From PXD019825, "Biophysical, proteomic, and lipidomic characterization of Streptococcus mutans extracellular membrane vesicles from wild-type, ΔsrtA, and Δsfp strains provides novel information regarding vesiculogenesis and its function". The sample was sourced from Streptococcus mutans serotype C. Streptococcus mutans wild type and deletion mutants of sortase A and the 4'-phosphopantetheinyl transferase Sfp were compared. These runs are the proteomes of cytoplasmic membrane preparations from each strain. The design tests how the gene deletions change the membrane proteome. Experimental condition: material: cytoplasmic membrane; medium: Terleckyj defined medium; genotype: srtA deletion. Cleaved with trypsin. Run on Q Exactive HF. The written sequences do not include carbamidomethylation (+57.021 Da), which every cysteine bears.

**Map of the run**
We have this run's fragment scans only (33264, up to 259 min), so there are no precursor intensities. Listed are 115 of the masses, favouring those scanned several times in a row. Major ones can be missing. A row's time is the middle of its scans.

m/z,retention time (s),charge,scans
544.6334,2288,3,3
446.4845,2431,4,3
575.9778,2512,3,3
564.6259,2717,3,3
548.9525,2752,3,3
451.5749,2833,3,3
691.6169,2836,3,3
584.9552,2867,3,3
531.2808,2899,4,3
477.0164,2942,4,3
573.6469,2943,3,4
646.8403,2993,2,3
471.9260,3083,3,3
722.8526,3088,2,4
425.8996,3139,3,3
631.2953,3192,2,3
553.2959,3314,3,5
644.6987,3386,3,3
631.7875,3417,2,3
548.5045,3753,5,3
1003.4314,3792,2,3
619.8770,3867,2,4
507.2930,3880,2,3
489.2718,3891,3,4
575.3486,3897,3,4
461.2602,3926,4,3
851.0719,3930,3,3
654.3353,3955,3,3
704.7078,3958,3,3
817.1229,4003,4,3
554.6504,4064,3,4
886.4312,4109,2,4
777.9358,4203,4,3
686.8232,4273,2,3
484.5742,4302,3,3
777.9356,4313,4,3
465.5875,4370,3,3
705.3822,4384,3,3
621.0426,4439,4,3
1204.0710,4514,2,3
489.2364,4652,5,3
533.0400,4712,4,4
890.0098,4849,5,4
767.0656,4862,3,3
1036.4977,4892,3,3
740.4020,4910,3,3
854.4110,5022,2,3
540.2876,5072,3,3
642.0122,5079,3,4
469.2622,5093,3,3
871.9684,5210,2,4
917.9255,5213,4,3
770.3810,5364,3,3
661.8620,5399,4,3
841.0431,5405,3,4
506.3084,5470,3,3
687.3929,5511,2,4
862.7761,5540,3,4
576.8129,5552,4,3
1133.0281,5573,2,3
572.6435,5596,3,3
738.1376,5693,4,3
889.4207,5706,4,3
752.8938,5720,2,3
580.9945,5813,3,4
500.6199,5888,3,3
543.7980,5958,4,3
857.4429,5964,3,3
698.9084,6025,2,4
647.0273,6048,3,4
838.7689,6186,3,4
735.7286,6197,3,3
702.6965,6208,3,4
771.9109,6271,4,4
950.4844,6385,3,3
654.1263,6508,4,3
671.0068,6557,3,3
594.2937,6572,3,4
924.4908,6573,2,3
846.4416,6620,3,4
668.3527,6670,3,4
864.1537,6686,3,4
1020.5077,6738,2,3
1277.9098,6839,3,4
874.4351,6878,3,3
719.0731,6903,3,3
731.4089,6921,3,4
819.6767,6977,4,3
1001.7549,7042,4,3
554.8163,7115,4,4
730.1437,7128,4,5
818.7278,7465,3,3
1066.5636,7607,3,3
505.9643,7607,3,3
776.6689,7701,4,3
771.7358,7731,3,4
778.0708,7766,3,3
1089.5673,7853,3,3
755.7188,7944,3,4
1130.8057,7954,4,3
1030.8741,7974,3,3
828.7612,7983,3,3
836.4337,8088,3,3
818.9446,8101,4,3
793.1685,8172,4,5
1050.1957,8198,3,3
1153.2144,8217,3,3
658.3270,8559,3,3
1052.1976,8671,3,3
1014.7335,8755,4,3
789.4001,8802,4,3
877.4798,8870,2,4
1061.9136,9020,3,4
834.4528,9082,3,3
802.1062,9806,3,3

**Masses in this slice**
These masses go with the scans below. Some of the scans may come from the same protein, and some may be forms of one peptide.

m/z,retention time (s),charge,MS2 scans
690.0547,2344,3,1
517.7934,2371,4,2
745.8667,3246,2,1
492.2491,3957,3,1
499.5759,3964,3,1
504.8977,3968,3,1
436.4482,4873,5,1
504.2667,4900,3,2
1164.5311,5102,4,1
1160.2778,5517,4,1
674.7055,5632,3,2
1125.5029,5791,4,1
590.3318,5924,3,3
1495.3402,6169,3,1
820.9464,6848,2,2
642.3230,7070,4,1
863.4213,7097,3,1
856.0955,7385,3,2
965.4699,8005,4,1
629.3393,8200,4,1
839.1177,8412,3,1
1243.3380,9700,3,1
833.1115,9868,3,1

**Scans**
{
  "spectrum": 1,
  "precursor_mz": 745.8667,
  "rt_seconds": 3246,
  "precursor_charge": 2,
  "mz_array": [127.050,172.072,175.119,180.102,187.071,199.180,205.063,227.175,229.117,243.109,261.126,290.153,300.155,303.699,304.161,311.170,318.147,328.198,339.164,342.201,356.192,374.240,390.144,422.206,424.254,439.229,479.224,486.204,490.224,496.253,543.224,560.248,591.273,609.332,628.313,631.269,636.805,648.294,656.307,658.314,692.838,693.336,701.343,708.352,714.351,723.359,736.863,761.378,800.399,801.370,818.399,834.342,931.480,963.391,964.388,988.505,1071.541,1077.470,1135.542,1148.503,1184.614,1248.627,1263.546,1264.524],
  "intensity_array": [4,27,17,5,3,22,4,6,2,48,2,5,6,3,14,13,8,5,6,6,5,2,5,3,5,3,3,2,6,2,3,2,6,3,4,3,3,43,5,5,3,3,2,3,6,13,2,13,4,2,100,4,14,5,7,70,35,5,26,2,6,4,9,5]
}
Best hit: GNALM[Oxidation]GIGIGTGEER, very high
Source protein: Cell division protein FtsZ (ftsZ, Q8DVD9)
Peak annotations: 175.119 y1, 304.161 y2, 490.224 y4, 591.273 y5, 648.294 y6, 761.378 y7, 818.399 y8, 931.480 y9, 988.505 y10, 1135.542 y11, 1248.627 y12, 172.072 b2, 243.109 b3, 356.192 b4, 560.248 b6, 631.269 y6-NH3, 801.370 y8-NH3, 1071.541 y11-CH4SO, 708.352 y14-H2O++, 339.164 b4-NH3, 439.229 b5-CH4SO, 486.204 b5-NH3, 496.253 b6-CH4SO, 543.224 b6-NH3, 609.332 b7-CH4SO, 656.307 b7-NH3, 328.198 a4, 736.863 p-H2O++, 187.071 internal-GE, 205.063 internal-M[Oxidation]G, 261.126 internal-LM[Oxidation], 318.147 internal-LM[Oxidation]G
Likely also present: LIDALEDDDDVQK (2+, m/z 744.86): 227.175 b2, 342.201 b3, 374.240 y3, 834.342 y7, 963.391 y8

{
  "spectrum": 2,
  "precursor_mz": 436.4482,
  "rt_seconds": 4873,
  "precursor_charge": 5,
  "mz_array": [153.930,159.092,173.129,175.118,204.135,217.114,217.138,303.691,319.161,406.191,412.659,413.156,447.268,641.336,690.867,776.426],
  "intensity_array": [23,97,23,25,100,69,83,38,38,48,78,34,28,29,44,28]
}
Best hit: GLGSLTVAVVTRPFGFEGSKR, low
Source protein: Cell division protein FtsZ (ftsZ, Q8DVD9), if the peptide is right
Peak annotations: 175.118 y1, 447.268 y4, 641.336 y11++, 690.867 y12++

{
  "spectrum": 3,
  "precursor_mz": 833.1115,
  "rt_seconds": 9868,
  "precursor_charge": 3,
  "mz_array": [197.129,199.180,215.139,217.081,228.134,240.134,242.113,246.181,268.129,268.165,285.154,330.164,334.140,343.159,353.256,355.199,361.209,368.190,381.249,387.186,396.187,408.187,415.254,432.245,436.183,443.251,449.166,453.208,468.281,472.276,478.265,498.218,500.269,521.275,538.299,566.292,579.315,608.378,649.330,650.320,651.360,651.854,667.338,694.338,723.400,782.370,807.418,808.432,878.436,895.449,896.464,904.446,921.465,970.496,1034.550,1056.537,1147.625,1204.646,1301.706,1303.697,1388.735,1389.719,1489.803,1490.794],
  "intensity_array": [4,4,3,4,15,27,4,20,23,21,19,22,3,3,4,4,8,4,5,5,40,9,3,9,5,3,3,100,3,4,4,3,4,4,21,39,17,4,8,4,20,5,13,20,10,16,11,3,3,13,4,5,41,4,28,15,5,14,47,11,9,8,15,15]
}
Best hit: [Gln->pyro-Glu]-QGVQGITDLITSPGLINLDFADVK, very high
Source protein: Cell division protein FtsZ (ftsZ, Q8DVD9)
Peak annotations: 246.181 y2, 361.209 y3, 432.245 y4, 579.315 y5, 694.338 y6, 807.418 y7, 921.465 y8, 1034.550 y9, 1147.625 y10, 1204.646 y11, 1301.706 y12, 651.360 y12++, 1388.735 y13, 268.129 b3, 396.187 b4, 453.208 b5, 566.292 b6, 667.338 b7, 782.370 b8, 895.449 b9, 904.446 y8-NH3, 436.183 b5-NH3, 649.330 b7-H2O, 240.134 a3, 368.190 a4, 538.299 a6, 197.129 internal-IT-H2O, 215.139 internal-IT, 217.081 internal-TD, 228.134 internal-VQ, 242.113 internal-SPG, 268.165 internal-PGL, 285.154 internal-GVQ, 330.164 internal-ITD, 334.140 internal-DFA, 343.159 internal-NLD, 355.199 internal-SPGL, 381.249 internal-PGLI, 387.186 internal-GITD, 415.254 internal-LITS, 443.251 internal-ITDL, 449.166 internal-DFAD, 608.378 internal-PGLINL

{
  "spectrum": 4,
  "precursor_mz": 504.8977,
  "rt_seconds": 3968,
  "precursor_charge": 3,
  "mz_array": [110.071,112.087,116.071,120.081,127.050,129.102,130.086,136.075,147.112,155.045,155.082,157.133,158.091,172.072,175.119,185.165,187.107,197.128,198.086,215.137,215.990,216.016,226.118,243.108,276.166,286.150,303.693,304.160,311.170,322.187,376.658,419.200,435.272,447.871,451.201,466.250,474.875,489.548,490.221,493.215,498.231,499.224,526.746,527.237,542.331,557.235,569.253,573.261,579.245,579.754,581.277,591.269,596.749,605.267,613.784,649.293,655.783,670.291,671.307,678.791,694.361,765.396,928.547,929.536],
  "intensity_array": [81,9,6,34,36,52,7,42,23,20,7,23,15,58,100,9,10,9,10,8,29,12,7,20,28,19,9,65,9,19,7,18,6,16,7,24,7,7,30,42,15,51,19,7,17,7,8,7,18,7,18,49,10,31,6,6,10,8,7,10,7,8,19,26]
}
Best hit: none found

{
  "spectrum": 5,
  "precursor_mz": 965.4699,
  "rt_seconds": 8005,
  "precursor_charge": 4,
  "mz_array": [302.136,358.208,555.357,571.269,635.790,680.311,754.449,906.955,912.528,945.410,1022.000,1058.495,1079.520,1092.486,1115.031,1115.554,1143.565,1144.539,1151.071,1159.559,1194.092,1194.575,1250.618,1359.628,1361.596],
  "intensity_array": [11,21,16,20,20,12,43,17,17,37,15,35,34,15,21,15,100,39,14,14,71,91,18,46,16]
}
Best hit: no peptide assigned

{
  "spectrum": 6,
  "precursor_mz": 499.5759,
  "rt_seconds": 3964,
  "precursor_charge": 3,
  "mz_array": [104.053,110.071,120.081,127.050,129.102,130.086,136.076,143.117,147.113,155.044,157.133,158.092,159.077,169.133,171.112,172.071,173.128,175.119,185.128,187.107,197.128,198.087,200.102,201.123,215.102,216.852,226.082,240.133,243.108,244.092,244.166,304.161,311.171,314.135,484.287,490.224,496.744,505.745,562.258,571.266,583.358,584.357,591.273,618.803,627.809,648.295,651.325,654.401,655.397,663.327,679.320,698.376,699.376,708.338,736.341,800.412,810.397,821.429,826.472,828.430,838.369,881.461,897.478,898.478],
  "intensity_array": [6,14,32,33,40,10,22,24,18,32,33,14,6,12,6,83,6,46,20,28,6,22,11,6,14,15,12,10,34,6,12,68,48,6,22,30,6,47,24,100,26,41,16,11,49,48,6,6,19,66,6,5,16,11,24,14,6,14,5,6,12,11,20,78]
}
Best hit: none found

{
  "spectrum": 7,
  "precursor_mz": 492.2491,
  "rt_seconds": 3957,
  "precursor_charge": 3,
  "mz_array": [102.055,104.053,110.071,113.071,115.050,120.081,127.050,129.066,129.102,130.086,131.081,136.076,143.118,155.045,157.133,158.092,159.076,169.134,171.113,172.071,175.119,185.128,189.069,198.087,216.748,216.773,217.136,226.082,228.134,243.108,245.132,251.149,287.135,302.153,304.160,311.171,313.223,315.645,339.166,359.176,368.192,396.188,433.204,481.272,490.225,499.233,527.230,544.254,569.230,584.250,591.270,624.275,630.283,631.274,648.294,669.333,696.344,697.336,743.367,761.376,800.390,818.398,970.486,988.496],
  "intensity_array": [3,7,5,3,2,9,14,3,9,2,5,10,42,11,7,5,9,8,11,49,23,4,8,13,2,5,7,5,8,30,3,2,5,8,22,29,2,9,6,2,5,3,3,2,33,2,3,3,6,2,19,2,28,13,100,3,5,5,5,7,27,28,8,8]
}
Against scan 1, the neutral mass is about 15.99 Da lighter. Shared peaks include that scan's y1, y2, y4, y5, y6, y7, y8 and y10. Shifted by that mass: scan 1's b6 to 544.254.
Best hit: GNALMGIGIGTGEER, very high
Source protein: Cell division protein FtsZ (ftsZ, Q8DVD9)
Peak annotations: 175.119 y1, 304.160 y2, 433.204 y3, 490.225 y4, 591.270 y5, 648.294 y6, 761.376 y7, 818.398 y8, 988.496 y10, 172.071 b2, 243.108 b3, 544.254 b6, 158.092 y1-NH3, 287.135 y2-NH3, 630.283 y6-H2O, 315.645 y6-H2O++, 743.367 y7-H2O, 800.390 y8-H2O, 970.486 y10-H2O, 155.045 b2-NH3, 226.082 b3-NH3, 339.166 b4-NH3, 527.230 b6-NH3, 696.344 b8-H2O, 697.336 b8-NH3, 131.081 internal-GT-CO, 143.118 internal-GI-CO, 157.133 internal-AL-CO, 159.076 internal-GT, 171.113 internal-GI, 185.128 internal-AL, 189.069 internal-MG, 217.136 internal-LM-CO, 228.134 internal-GIG, 245.132 internal-LM, 302.153 internal-LMG, 359.176 internal-MGIG, 102.055 imm(E), 104.053 imm(M)

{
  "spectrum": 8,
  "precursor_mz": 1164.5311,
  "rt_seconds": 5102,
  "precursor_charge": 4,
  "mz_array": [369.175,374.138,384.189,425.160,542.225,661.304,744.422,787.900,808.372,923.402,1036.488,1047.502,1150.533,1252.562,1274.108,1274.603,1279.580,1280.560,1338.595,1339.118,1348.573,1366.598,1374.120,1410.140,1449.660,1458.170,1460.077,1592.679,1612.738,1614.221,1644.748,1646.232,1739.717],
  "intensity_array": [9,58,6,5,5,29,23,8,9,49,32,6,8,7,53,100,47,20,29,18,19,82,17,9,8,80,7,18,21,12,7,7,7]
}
Best hit: RQNFDFDLNESPEM[Oxidation]PAAEPQQTQSSSEPQQSAFGDWNLRR isolated at M+1, moderate; RQNFDFDLNESPEMPSAEPQQTQSSSEPQQSAFGDWNLRR isolated at M+1, very low
Source protein: Cell division protein FtsZ (ftsZ, Q8DVD9), if the peptide is right
Peak annotations (top candidate): 744.422 y5, 787.900 y13++, 1274.108 y22++, 1374.120 y24++, 1458.170 y26++, 1644.748 y29++, 661.304 b5, 808.372 b6, 923.402 b7, 1036.488 b8, 1150.533 b9, 1279.580 b10, 1366.598 b11, 1592.679 b13, 1739.717 b14, 1449.660 y26-NH3++, 1348.573 b11-H2O, 1338.595 a11, 369.175 internal-PAAE, 374.138 internal-PEM[Oxidation], 542.225 internal-PEM[Oxidation]PA, 1274.603 y22++ 13C

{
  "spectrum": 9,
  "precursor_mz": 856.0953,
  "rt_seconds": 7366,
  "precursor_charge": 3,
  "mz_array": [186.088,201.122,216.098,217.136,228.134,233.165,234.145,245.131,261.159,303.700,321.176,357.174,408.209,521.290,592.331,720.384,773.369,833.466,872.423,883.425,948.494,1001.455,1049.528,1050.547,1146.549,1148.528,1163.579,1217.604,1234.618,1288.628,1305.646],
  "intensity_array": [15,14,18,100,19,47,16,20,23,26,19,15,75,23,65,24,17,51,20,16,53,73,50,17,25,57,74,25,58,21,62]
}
Best hit: MIDEGVAGVEFIAANTDIQALSSSK, very high
Source protein: Cell division protein FtsZ (ftsZ, Q8DVD9)
Peak annotations: 234.145 y2, 321.176 y3, 408.209 y4, 521.290 y5, 592.331 y6, 720.384 y7, 833.466 y8, 948.494 y9, 1049.528 y10, 1163.579 y11, 1234.618 y12, 1305.646 y13, 245.131 b2, 872.423 b9, 1001.455 b10, 1148.528 b11, 1146.549 y11-NH3, 1217.604 y12-NH3, 1288.628 y13-NH3, 217.136 a2, 186.088 internal-AN, 201.122 internal-LS, 216.098 internal-NT, 228.134 internal-GVA, 233.165 internal-FI-CO, 261.159 internal-FI, 357.174 internal-DIQ

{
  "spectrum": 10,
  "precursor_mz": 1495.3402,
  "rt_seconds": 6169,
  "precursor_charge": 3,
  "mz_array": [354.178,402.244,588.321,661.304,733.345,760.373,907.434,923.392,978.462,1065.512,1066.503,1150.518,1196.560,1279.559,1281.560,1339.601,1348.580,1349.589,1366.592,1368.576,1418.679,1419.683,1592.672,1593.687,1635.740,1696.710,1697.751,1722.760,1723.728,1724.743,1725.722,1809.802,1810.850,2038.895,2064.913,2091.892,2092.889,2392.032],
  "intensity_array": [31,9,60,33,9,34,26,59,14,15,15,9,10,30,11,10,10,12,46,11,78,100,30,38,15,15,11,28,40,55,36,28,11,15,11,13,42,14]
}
Best hit: RQNFDFDLNESPEMPAAEPQQTQSSSEPQQSAFGDWNLR isolated at M+2, very low; RQNFDFDLNESPEMPAAEPQQTQSSSEPQ[Deamidated]QSAFGDWNLR isolated at M+1, very low; RQNFDFDLNESPEMPAAEPQQTQSSSEPQQ[Deamidated]SAFGDWNLR isolated at M+1, very low; RQNFDFDLNESPEMPAAEPQQTQ[Deamidated]SSSEPQQSAFGDWNLR isolated at M+1, very low
Source protein: Cell division protein FtsZ (ftsZ, Q8DVD9)
Peak annotations (top candidate): 402.244 y3, 588.321 y4, 760.373 y6, 907.434 y7, 978.462 y8, 1065.512 y9, 1418.679 y12, 661.304 b5, 923.392 b7, 1150.518 b9, 1279.559 b10, 1366.592 b11, 1592.672 b13, 1723.728 b14, 2091.892 b18, 1593.687 y29-NH3++, 1348.580 b11-H2O, 354.178 internal-PQQ, 1349.589 b11-H2O 13C, 1419.683 y12 13C, 1724.743 b14 13C, 2092.889 b18 13C

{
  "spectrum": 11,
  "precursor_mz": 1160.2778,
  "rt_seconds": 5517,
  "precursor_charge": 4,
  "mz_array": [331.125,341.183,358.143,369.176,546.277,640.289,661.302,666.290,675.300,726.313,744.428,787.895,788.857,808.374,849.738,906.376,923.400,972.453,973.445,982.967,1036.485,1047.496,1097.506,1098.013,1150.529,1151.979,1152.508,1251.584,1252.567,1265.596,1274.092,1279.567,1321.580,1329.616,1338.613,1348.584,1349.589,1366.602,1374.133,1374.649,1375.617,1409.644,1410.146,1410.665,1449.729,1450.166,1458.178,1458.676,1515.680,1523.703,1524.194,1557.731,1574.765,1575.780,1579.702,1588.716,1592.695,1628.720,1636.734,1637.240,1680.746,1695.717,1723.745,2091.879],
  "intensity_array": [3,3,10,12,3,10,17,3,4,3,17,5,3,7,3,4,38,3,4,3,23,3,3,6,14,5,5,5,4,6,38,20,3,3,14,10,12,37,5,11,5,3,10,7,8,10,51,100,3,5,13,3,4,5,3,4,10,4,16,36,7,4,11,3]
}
Best hit: RQNFDFDLNESPEMPAAEPQQTQSSSEPQQSAFGDWNLRR, high
Source protein: Cell division protein FtsZ (ftsZ, Q8DVD9)
Peak annotations: 744.428 y5, 1574.765 y13, 787.895 y13++, 982.967 y17++, 1097.506 y19++, 1274.092 y22++, 849.738 y22+++, 1338.613 y23++, 1374.133 y24++, 1409.644 y25++, 1458.178 y26++, 972.453 y26+++, 1523.703 y27++, 1636.734 y29++, 546.277 b4, 661.302 b5, 808.374 b6, 923.400 b7, 1036.485 b8, 1150.529 b9, 1279.567 b10, 640.289 b10++, 1366.602 b11, 1592.695 b13, 1723.745 b14, 2091.879 b18, 1557.731 y13-NH3, 1265.596 y22-NH3++, 1329.616 y23-H2O++, 1579.702 y28-NH3++, 906.376 b7-NH3, 1348.584 b11-H2O, 1349.589 b11-NH3, 675.300 b11-NH3++, 331.125 internal-NES, 358.143 internal-PEM, 369.176 internal-PAAE, 1098.013 y19++ 13C, 1410.146 y25++ 13C, 1458.676 y26++ 13C, 1524.194 y27++ 13C, 1575.780 y13 13C, 1637.240 y29++ 13C

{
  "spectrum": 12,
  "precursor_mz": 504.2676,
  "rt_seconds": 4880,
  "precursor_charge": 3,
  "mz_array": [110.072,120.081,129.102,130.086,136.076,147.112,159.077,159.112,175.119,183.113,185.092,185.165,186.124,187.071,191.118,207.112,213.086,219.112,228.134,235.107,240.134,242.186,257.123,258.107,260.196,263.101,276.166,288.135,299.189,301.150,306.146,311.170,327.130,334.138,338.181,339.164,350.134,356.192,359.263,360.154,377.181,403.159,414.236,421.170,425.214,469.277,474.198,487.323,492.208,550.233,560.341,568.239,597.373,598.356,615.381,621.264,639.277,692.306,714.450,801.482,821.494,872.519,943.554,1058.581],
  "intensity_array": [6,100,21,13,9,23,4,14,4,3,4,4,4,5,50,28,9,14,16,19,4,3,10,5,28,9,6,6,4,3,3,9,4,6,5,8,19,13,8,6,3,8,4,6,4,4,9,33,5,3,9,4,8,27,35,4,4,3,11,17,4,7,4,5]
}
Best hit: AFSFDAASVQGAVIK, very high
Source protein: Cell division protein FtsZ (ftsZ, Q8DVD9)
Peak annotations: 147.112 y1, 260.196 y2, 359.263 y3, 487.323 y5, 615.381 y6, 714.450 y7, 801.482 y8, 872.519 y9, 943.554 y10, 1058.581 y11, 219.112 b2, 306.146 b3, 568.239 b5, 639.277 b6, 129.102 y1-H2O, 130.086 y1-NH3, 242.186 y2-H2O, 598.356 y6-NH3, 288.135 b3-H2O, 550.233 b5-H2O, 621.264 b6-H2O, 692.306 b7-H2O, 191.118 a2, 159.077 internal-AS, 187.071 internal-DA, 207.112 internal-FS-CO, 228.134 internal-VQ, 235.107 internal-FS, 257.123 internal-QGA, 258.107 internal-DAA, 263.101 internal-FD, 334.138 internal-FDA, 350.134 internal-SFD, 356.192 internal-VQGA, 421.170 internal-SFDA, 120.081 imm(F)

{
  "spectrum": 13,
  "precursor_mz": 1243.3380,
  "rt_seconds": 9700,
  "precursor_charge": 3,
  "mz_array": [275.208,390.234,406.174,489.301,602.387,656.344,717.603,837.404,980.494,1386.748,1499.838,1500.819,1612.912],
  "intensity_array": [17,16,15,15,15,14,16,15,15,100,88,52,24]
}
Best hit: GNYAIEGINELRDEVDTLLIISNNNLLEIVDKK, high
Source protein: Cell division protein FtsZ (ftsZ, Q8DVD9)
Peak annotations: 275.208 y2, 390.234 y3, 489.301 y4, 602.387 y5, 1386.748 y12, 1499.838 y13, 1612.912 y14, 406.174 b4, 837.404 b15++

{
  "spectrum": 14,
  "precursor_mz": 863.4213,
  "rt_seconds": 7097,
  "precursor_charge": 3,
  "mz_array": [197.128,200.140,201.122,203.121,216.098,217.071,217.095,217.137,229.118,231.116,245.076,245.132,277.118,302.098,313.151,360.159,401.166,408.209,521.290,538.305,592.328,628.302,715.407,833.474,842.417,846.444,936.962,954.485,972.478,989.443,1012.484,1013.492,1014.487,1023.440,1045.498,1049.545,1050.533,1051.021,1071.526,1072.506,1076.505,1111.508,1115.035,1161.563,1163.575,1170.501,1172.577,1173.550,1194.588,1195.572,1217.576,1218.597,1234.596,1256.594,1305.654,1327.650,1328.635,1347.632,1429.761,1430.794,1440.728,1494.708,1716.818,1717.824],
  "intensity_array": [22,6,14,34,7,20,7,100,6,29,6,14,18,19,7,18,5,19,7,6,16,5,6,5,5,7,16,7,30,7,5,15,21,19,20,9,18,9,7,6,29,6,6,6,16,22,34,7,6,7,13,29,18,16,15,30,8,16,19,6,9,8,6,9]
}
Relative to scan 9, the neutral mass is about 21.98 Da heavier. Recurring here: that scan's b2, y4, y5, y6, y8, y10, y11 and y13. Moved by the same mass: scan 9's b10 to 1023.440, b11 to 1170.501.
Best hit: MIDEGVAGVEFIAANTDIQALSSSK + a sodium ion in place of a proton (+21.982 Da) (site open), high
Source protein: Cell division protein FtsZ (ftsZ, Q8DVD9)
Peak annotations: 408.209 y4, 521.290 y5, 592.328 y6, 833.474 y8, 1049.545 y10, 1163.575 y11, 1305.654 y13, 1716.818 y16, 936.962 y18++, 972.478 y19++, 1050.533 y21++, 1115.035 y22++, 1172.577 y23++, 245.132 b2, 360.159 b3, 1023.440 b10, 1170.501 b11, 1013.492 y20-NH3++, 217.137 a2, 201.122 internal-LS, 216.098 internal-NT, 229.118 internal-ID, 245.076 internal-DE, 302.098 internal-DEG, 401.166 internal-DEGV, 1717.824 y16 13C

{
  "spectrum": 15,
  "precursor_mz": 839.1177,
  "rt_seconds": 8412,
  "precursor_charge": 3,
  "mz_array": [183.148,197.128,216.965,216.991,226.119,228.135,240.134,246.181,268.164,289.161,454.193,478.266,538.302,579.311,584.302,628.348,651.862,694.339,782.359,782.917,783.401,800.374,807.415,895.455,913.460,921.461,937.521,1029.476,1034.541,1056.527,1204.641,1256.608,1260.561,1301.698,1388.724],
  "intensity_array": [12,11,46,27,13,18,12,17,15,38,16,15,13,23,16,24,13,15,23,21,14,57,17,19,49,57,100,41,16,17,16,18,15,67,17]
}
Against scan 3, this peptide measures about 18.02 Da heavier. Recurring here: that scan's y5, y6, y7, y8, y9, y11, y12 and y13. Moved by the same mass: scan 3's b6 to 584.302, b8 to 800.374, b9 to 913.460.
Best hit: QGVQ[Deamidated]GITDLITSPGLINLDFADVK, high; Q[Deamidated]GVQGITDLITSPGLINLDFADVK, very low
Source protein: Cell division protein FtsZ (ftsZ, Q8DVD9)
Peak annotations (top candidate): 246.181 y2, 579.311 y5, 694.339 y6, 807.415 y7, 921.461 y8, 1034.541 y9, 1204.641 y11, 1301.698 y12, 1388.724 y13, 584.302 b6, 800.374 b8, 913.460 b9, 454.193 b5-NH3, 782.359 b8-H2O, 895.455 b9-H2O, 228.135 internal-IN, 268.164 internal-PGL

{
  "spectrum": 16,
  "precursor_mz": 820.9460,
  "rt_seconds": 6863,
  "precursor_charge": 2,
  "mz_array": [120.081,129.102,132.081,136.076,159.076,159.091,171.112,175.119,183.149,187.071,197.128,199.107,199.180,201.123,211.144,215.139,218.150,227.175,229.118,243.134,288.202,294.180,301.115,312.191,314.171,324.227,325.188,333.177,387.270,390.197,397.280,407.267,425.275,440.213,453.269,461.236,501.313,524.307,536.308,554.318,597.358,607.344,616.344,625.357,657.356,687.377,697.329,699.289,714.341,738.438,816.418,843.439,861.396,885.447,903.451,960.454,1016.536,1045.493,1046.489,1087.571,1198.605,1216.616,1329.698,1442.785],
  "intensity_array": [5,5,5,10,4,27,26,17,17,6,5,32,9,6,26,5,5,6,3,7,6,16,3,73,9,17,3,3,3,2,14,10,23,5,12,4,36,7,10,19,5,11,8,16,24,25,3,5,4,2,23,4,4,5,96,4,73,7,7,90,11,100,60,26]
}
Best hit: TPLLEALSEADNVLR, very high
Source protein: Cell division protein FtsZ (ftsZ, Q8DVD9)
Peak annotations: 175.119 y1, 288.202 y2, 387.270 y3, 501.313 y4, 616.344 y5, 687.377 y6, 816.418 y7, 903.451 y8, 1016.536 y9, 1087.571 y10, 1216.616 y11, 1329.698 y12, 1442.785 y13, 199.107 b2, 312.191 b3, 425.275 b4, 554.318 b5, 625.357 b6, 738.438 b7, 885.447 y8-H2O, 1198.605 y11-H2O, 294.180 b3-H2O, 407.267 b4-H2O, 536.308 b5-H2O, 607.344 b6-H2O, 171.112 a2, 397.280 a4, 597.358 a6, 183.149 internal-PL-CO, 199.180 internal-LL-CO, 201.123 internal-LS, 211.144 internal-PL, 215.139 internal-LE-CO, 227.175 internal-LL, 243.134 internal-LE, 301.115 internal-ADN, 314.171 internal-LEA, 324.227 internal-PLL, 453.269 internal-PLLE, 524.307 internal-PLLEA
Likely also present: DAQTGQIADLDVWDSWPVQDAK (3+, m/z 820.06): 187.071 b2, 218.150 y2, 333.177 y3, 461.236 y4, 657.356 y6, 714.341 b7, 843.439 y7, 1045.493 y9

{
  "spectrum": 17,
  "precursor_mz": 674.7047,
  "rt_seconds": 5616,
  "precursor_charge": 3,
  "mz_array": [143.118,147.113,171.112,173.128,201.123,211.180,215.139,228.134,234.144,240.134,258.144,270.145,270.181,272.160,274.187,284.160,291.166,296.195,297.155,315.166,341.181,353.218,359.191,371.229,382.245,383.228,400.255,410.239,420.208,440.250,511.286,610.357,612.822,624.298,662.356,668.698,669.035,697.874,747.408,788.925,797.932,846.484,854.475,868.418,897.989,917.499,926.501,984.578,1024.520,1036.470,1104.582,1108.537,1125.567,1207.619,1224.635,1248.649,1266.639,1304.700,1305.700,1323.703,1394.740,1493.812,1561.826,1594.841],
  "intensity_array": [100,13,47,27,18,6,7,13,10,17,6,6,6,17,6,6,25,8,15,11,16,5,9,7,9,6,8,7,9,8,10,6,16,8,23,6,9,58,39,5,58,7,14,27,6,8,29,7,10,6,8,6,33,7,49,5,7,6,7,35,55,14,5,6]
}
Best hit: GLGSLTVAVVTRPFGFEGSK, very high
Source protein: Cell division protein FtsZ (ftsZ, Q8DVD9)
Peak annotations: 147.113 y1, 234.144 y2, 291.166 y3, 420.208 y4, 624.298 y6, 868.418 y8, 1024.520 y9, 1125.567 y10, 1224.635 y11, 612.822 y11++, 1323.703 y12, 662.356 y12++, 1394.740 y13, 697.874 y13++, 1493.812 y14, 747.408 y14++, 797.932 y15++, 854.475 y16++, 897.989 y17++, 926.501 y18++, 171.112 b2, 228.134 b3, 315.166 b4, 1108.537 y10-NH3, 1207.619 y11-NH3, 1305.700 y12-H2O, 788.925 y15-H2O++, 917.499 y18-H2O++, 297.155 b4-H2O, 410.239 b5-H2O, 511.286 b6-H2O, 610.357 b7-H2O, 143.118 a2, 668.698 p-H2O+++, 669.035 p-NH3+++, 173.128 internal-SL-CO, 201.123 internal-SL, 215.139 internal-LT, 240.134 internal-LGS-H2O, 258.144 internal-LGS, 270.181 internal-VAV, 272.160 internal-TVA, 359.191 internal-GSLT, 371.229 internal-LGSL

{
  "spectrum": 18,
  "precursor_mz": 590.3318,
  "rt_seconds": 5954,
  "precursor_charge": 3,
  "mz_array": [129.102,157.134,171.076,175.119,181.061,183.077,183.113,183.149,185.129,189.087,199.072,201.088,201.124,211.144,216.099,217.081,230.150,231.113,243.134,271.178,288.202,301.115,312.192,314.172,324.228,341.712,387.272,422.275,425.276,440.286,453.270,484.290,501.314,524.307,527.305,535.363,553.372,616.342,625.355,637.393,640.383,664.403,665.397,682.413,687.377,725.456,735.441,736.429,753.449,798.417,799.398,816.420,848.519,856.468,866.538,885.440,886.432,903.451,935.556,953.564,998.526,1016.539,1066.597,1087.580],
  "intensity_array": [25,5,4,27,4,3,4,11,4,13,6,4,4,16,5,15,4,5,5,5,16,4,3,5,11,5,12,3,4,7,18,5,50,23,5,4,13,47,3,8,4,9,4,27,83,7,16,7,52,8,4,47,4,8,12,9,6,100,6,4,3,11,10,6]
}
Relative to scan 16, the neutral mass is about 128.10 Da heavier. The peaks in common include that scan's y3, y4, y5, y6, y7, y8, y9 and y10. Moved by the same mass: that scan's b3 to 440.286 (b4 here), b4 to 553.372 (b5 here), b5 to 682.413 (b6 here), b6 to 753.449 (b7 here), b7 to 866.538 (b8 here).
Best hit: KTPLLEALSEADNVLR, very high
Source protein: Cell division protein FtsZ (ftsZ, Q8DVD9)
Peak annotations: 175.119 y1, 288.202 y2, 387.272 y3, 501.314 y4, 616.342 y5, 687.377 y6, 816.420 y7, 903.451 y8, 1016.539 y9, 1087.580 y10, 230.150 b2, 440.286 b4, 553.372 b5, 682.413 b6, 341.712 b6++, 753.449 b7, 866.538 b8, 953.564 b9, 271.178 y2-NH3, 484.290 y4-NH3, 798.417 y7-H2O, 799.398 y7-NH3, 885.440 y8-H2O, 886.432 y8-NH3, 998.526 y9-H2O, 422.275 b4-H2O, 535.363 b5-H2O, 664.403 b6-H2O, 735.441 b7-H2O, 736.429 b7-NH3, 848.519 b8-H2O, 935.556 b9-H2O, 725.456 a7, 157.134 internal-AL-CO, 183.077 internal-EA-H2O, 183.113 internal-LS-H2O, 183.149 internal-PL-CO, 185.129 internal-AL, 189.087 internal-SE-CO, 199.072 internal-SE-H2O, 201.088 internal-EA, 201.124 internal-LS, 211.144 internal-PL, 217.081 internal-SE, 243.134 internal-LE, 301.115 internal-ADN, 312.192 internal-TPL, 314.172 internal-LEA, 324.228 internal-PLL, 425.276 internal-TPLL, 453.270 internal-PLLE, 524.307 internal-PLLEA, 637.393 internal-PLLEAL

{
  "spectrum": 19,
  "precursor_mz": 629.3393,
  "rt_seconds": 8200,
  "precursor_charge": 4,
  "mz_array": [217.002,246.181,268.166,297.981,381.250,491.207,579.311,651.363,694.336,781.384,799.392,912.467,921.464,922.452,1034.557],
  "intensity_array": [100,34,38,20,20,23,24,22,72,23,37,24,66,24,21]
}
Relative to scan 15, the neutral mass is about 1.00 Da lighter. Shared peaks include that scan's y2, y5, y6, y8 and y9. Shifted by that mass: scan 15's b9 to 912.467.
Best hit: QGVQGITDLITSPGLINLDFADVK, high
Source protein: Cell division protein FtsZ (ftsZ, Q8DVD9)
Peak annotations: 246.181 y2, 579.311 y5, 694.336 y6, 921.464 y8, 1034.557 y9, 651.363 y12++, 799.392 b8, 912.467 b9, 781.384 b8-H2O, 268.166 internal-PGL, 381.250 internal-PGLI

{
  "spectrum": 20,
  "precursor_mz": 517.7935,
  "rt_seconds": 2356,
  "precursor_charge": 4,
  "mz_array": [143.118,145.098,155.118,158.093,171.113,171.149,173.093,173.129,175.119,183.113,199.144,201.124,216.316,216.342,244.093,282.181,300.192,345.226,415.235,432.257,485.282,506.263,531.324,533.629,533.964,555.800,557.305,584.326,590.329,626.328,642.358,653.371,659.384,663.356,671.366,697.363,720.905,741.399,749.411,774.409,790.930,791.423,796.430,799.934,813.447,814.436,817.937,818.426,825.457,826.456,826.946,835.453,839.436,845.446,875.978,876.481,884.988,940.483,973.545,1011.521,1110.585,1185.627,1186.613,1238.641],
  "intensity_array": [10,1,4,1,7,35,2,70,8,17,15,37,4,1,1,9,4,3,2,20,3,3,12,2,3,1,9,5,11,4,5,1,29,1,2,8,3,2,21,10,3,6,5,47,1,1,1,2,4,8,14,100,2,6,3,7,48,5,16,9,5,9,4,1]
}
Best hit: VTVVATGVRPDKADQVSGIR, very high
Source protein: Cell division protein FtsZ (ftsZ, Q8DVD9)
Peak annotations: 175.119 y1, 345.226 y3, 432.257 y4, 531.324 y5, 659.384 y6, 774.409 y7, 845.446 y8, 973.545 y9, 1185.627 y11, 671.366 y12++, 720.905 y13++, 749.411 y14++, 799.934 y15++, 533.629 y15+++, 835.453 y16++, 557.305 y16+++, 884.988 y17++, 590.329 y17+++, 201.124 b2, 300.192 b3, 158.093 y1-NH3, 415.235 y4-NH3, 642.358 y6-NH3, 790.930 y15-H2O++, 791.423 y15-NH3++, 826.456 y16-H2O++, 826.946 y16-NH3++, 875.978 y17-H2O++, 876.481 y17-NH3++, 183.113 b2-H2O, 282.181 b3-H2O, 173.129 a2, 143.118 internal-VA-CO, 145.098 internal-AT-CO, 171.113 internal-VA, 171.149 internal-VV-CO, 173.093 internal-AT, 199.144 internal-VV, 244.093 internal-DQ, 533.964 y15+++ 13C

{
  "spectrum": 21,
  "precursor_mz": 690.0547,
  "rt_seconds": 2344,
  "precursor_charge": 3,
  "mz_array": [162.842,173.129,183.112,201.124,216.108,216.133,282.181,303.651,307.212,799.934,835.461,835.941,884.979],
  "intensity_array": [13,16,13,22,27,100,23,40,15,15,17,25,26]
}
Same neutral mass as scan 20, in a different charge state and at about the same time. Recurring here: scan 20's b2, y15++, y16++ and y17++.
Best hit: VTVVATGVRPDKADQVSGIR, low
Source protein: Cell division protein FtsZ (ftsZ, Q8DVD9), if the peptide is right
Peak annotations: 799.934 y15++, 835.461 y16++, 884.979 y17++, 201.124 b2, 183.112 b2-H2O, 282.181 b3-H2O, 173.129 a2

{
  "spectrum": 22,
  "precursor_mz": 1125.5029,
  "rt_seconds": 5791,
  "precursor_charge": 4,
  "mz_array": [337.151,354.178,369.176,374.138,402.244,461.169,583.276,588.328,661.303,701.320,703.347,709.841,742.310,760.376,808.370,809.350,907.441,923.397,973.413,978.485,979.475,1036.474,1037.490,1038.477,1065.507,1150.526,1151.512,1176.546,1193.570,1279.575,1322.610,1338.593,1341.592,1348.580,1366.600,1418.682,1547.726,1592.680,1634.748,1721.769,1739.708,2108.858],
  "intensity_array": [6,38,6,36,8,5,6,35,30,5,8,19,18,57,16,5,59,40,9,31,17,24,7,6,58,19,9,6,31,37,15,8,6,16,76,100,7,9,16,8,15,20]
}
Best hit: RQNFDFDLNESPEM[Oxidation]PAAEPQQTQSSSEPQQSAFGDWNLR isolated at M+1, moderate; RQNFDFDLNESPEMPSAEPQQTQSSSEPQQSAFGDWNLR isolated at M+1, very low
Source protein: Cell division protein FtsZ (ftsZ, Q8DVD9), if the peptide is right
Peak annotations (top candidate): 402.244 y3, 588.328 y4, 703.347 y5, 760.376 y6, 907.441 y7, 978.485 y8, 1065.507 y9, 1193.570 y10, 1418.682 y12, 709.841 y12++, 1547.726 y13, 1634.748 y14, 1721.769 y15, 661.303 b5, 808.370 b6, 923.397 b7, 1036.474 b8, 1150.526 b9, 1279.575 b10, 1366.600 b11, 1592.680 b13, 1739.708 b14, 1176.546 y10-NH3, 701.320 y12-NH3++, 1322.610 y24-H2O++, 1348.580 b11-H2O, 354.178 internal-PQQ, 369.176 internal-PAAE, 374.138 internal-PEM[Oxidation], 461.169 internal-SPEM[Oxidation]

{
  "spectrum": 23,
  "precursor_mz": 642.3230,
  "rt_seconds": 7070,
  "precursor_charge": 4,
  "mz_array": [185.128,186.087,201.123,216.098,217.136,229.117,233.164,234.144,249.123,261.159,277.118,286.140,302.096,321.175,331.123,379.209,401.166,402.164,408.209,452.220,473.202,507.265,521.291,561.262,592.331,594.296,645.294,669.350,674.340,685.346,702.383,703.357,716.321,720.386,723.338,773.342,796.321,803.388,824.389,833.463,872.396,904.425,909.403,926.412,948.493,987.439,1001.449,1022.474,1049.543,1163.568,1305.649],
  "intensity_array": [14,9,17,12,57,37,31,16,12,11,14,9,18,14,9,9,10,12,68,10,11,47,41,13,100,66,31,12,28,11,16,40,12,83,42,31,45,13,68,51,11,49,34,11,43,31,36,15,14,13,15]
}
Same neutral mass as scan 9, in a different charge state, but 5 min earlier. Recurring here: that scan's y5, y6, y7, y8, y9, y10, y11 and y13.
Best hit: MIDEGVAGVEFIAANTDIQALSSSK, very high
Source protein: Cell division protein FtsZ (ftsZ, Q8DVD9)
Peak annotations: 234.144 y2, 321.175 y3, 408.209 y4, 521.291 y5, 592.331 y6, 720.386 y7, 833.463 y8, 948.493 y9, 1049.543 y10, 1163.568 y11, 1305.649 y13, 645.294 b6, 716.321 b7, 773.342 b8, 872.396 b9, 1001.449 b10, 702.383 y7-H2O, 703.357 y7-NH3, 217.136 a2, 185.128 internal-IA, 186.087 internal-AN, 201.123 internal-LS, 216.098 internal-NT, 229.117 internal-ID, 233.164 internal-FI-CO, 249.123 internal-EF-CO, 261.159 internal-FI, 277.118 internal-EF, 286.140 internal-EGV, 302.096 internal-DEG, 331.123 internal-NTD, 401.166 internal-DEGV

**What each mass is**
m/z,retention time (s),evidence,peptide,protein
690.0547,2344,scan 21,VTVVATGVRPDKADQVSGIR (uncertain),"ftsZ, if the peptide is right"
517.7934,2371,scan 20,VTVVATGVRPDKADQVSGIR,ftsZ
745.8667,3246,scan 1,GNALM[Oxidation]GIGIGTGEER,ftsZ
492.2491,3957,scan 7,GNALMGIGIGTGEER,ftsZ
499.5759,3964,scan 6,unknown,-
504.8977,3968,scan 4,unknown,-
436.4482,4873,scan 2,GLGSLTVAVVTRPFGFEGSKR (uncertain),"ftsZ, if the peptide is right"
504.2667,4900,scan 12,AFSFDAASVQGAVIK,ftsZ
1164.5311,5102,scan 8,RQNFDFDLNESPEM[Oxidation]PAAEPQQTQSSSEPQQSAFGDWNLRR isolated at M+1 (uncertain),"ftsZ, if the peptide is right"
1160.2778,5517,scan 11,RQNFDFDLNESPEMPAAEPQQTQSSSEPQQSAFGDWNLRR,ftsZ
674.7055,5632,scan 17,GLGSLTVAVVTRPFGFEGSK,ftsZ
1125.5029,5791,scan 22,RQNFDFDLNESPEM[Oxidation]PAAEPQQTQSSSEPQQSAFGDWNLR isolated at M+1 (uncertain),"ftsZ, if the peptide is right"
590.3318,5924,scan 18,KTPLLEALSEADNVLR,ftsZ
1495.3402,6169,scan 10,RQNFDFDLNESPEMPAAEPQQTQSSSEPQQSAFGDWNLR isolated at M+2 (uncertain),ftsZ
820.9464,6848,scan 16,TPLLEALSEADNVLR,ftsZ
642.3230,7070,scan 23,MIDEGVAGVEFIAANTDIQALSSSK,ftsZ
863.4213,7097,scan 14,"MIDEGVAGVEFIAANTDIQALSSSK and a sodium ion in place of a proton (+21.982 Da), position not fixed by the fragments",ftsZ
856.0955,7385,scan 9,MIDEGVAGVEFIAANTDIQALSSSK,ftsZ
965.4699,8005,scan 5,unknown,-
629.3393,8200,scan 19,QGVQGITDLITSPGLINLDFADVK,ftsZ
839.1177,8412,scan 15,QGVQ[Deamidated]GITDLITSPGLINLDFADVK (site uncertain),ftsZ
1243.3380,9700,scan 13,GNYAIEGINELRDEVDTLLIISNNNLLEIVDKK,ftsZ
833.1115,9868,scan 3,[Gln->pyro-Glu]-QGVQGITDLITSPGLINLDFADVK,ftsZ

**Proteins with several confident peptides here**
- Scans 1, 3, 7, 9, 10, 11, 12, 13, 14, 15, 16, 17, 18, 19, 20 and 23: 11 peptides of Cell division protein FtsZ (ftsZ, Q8DVD9). These scans cover residues 2-16, 31-55, 124-143, 145-216, 223-237, 309-328 and 356-395 of its 434 residues. Scans 2, 8, 21 and 22 may belong here too.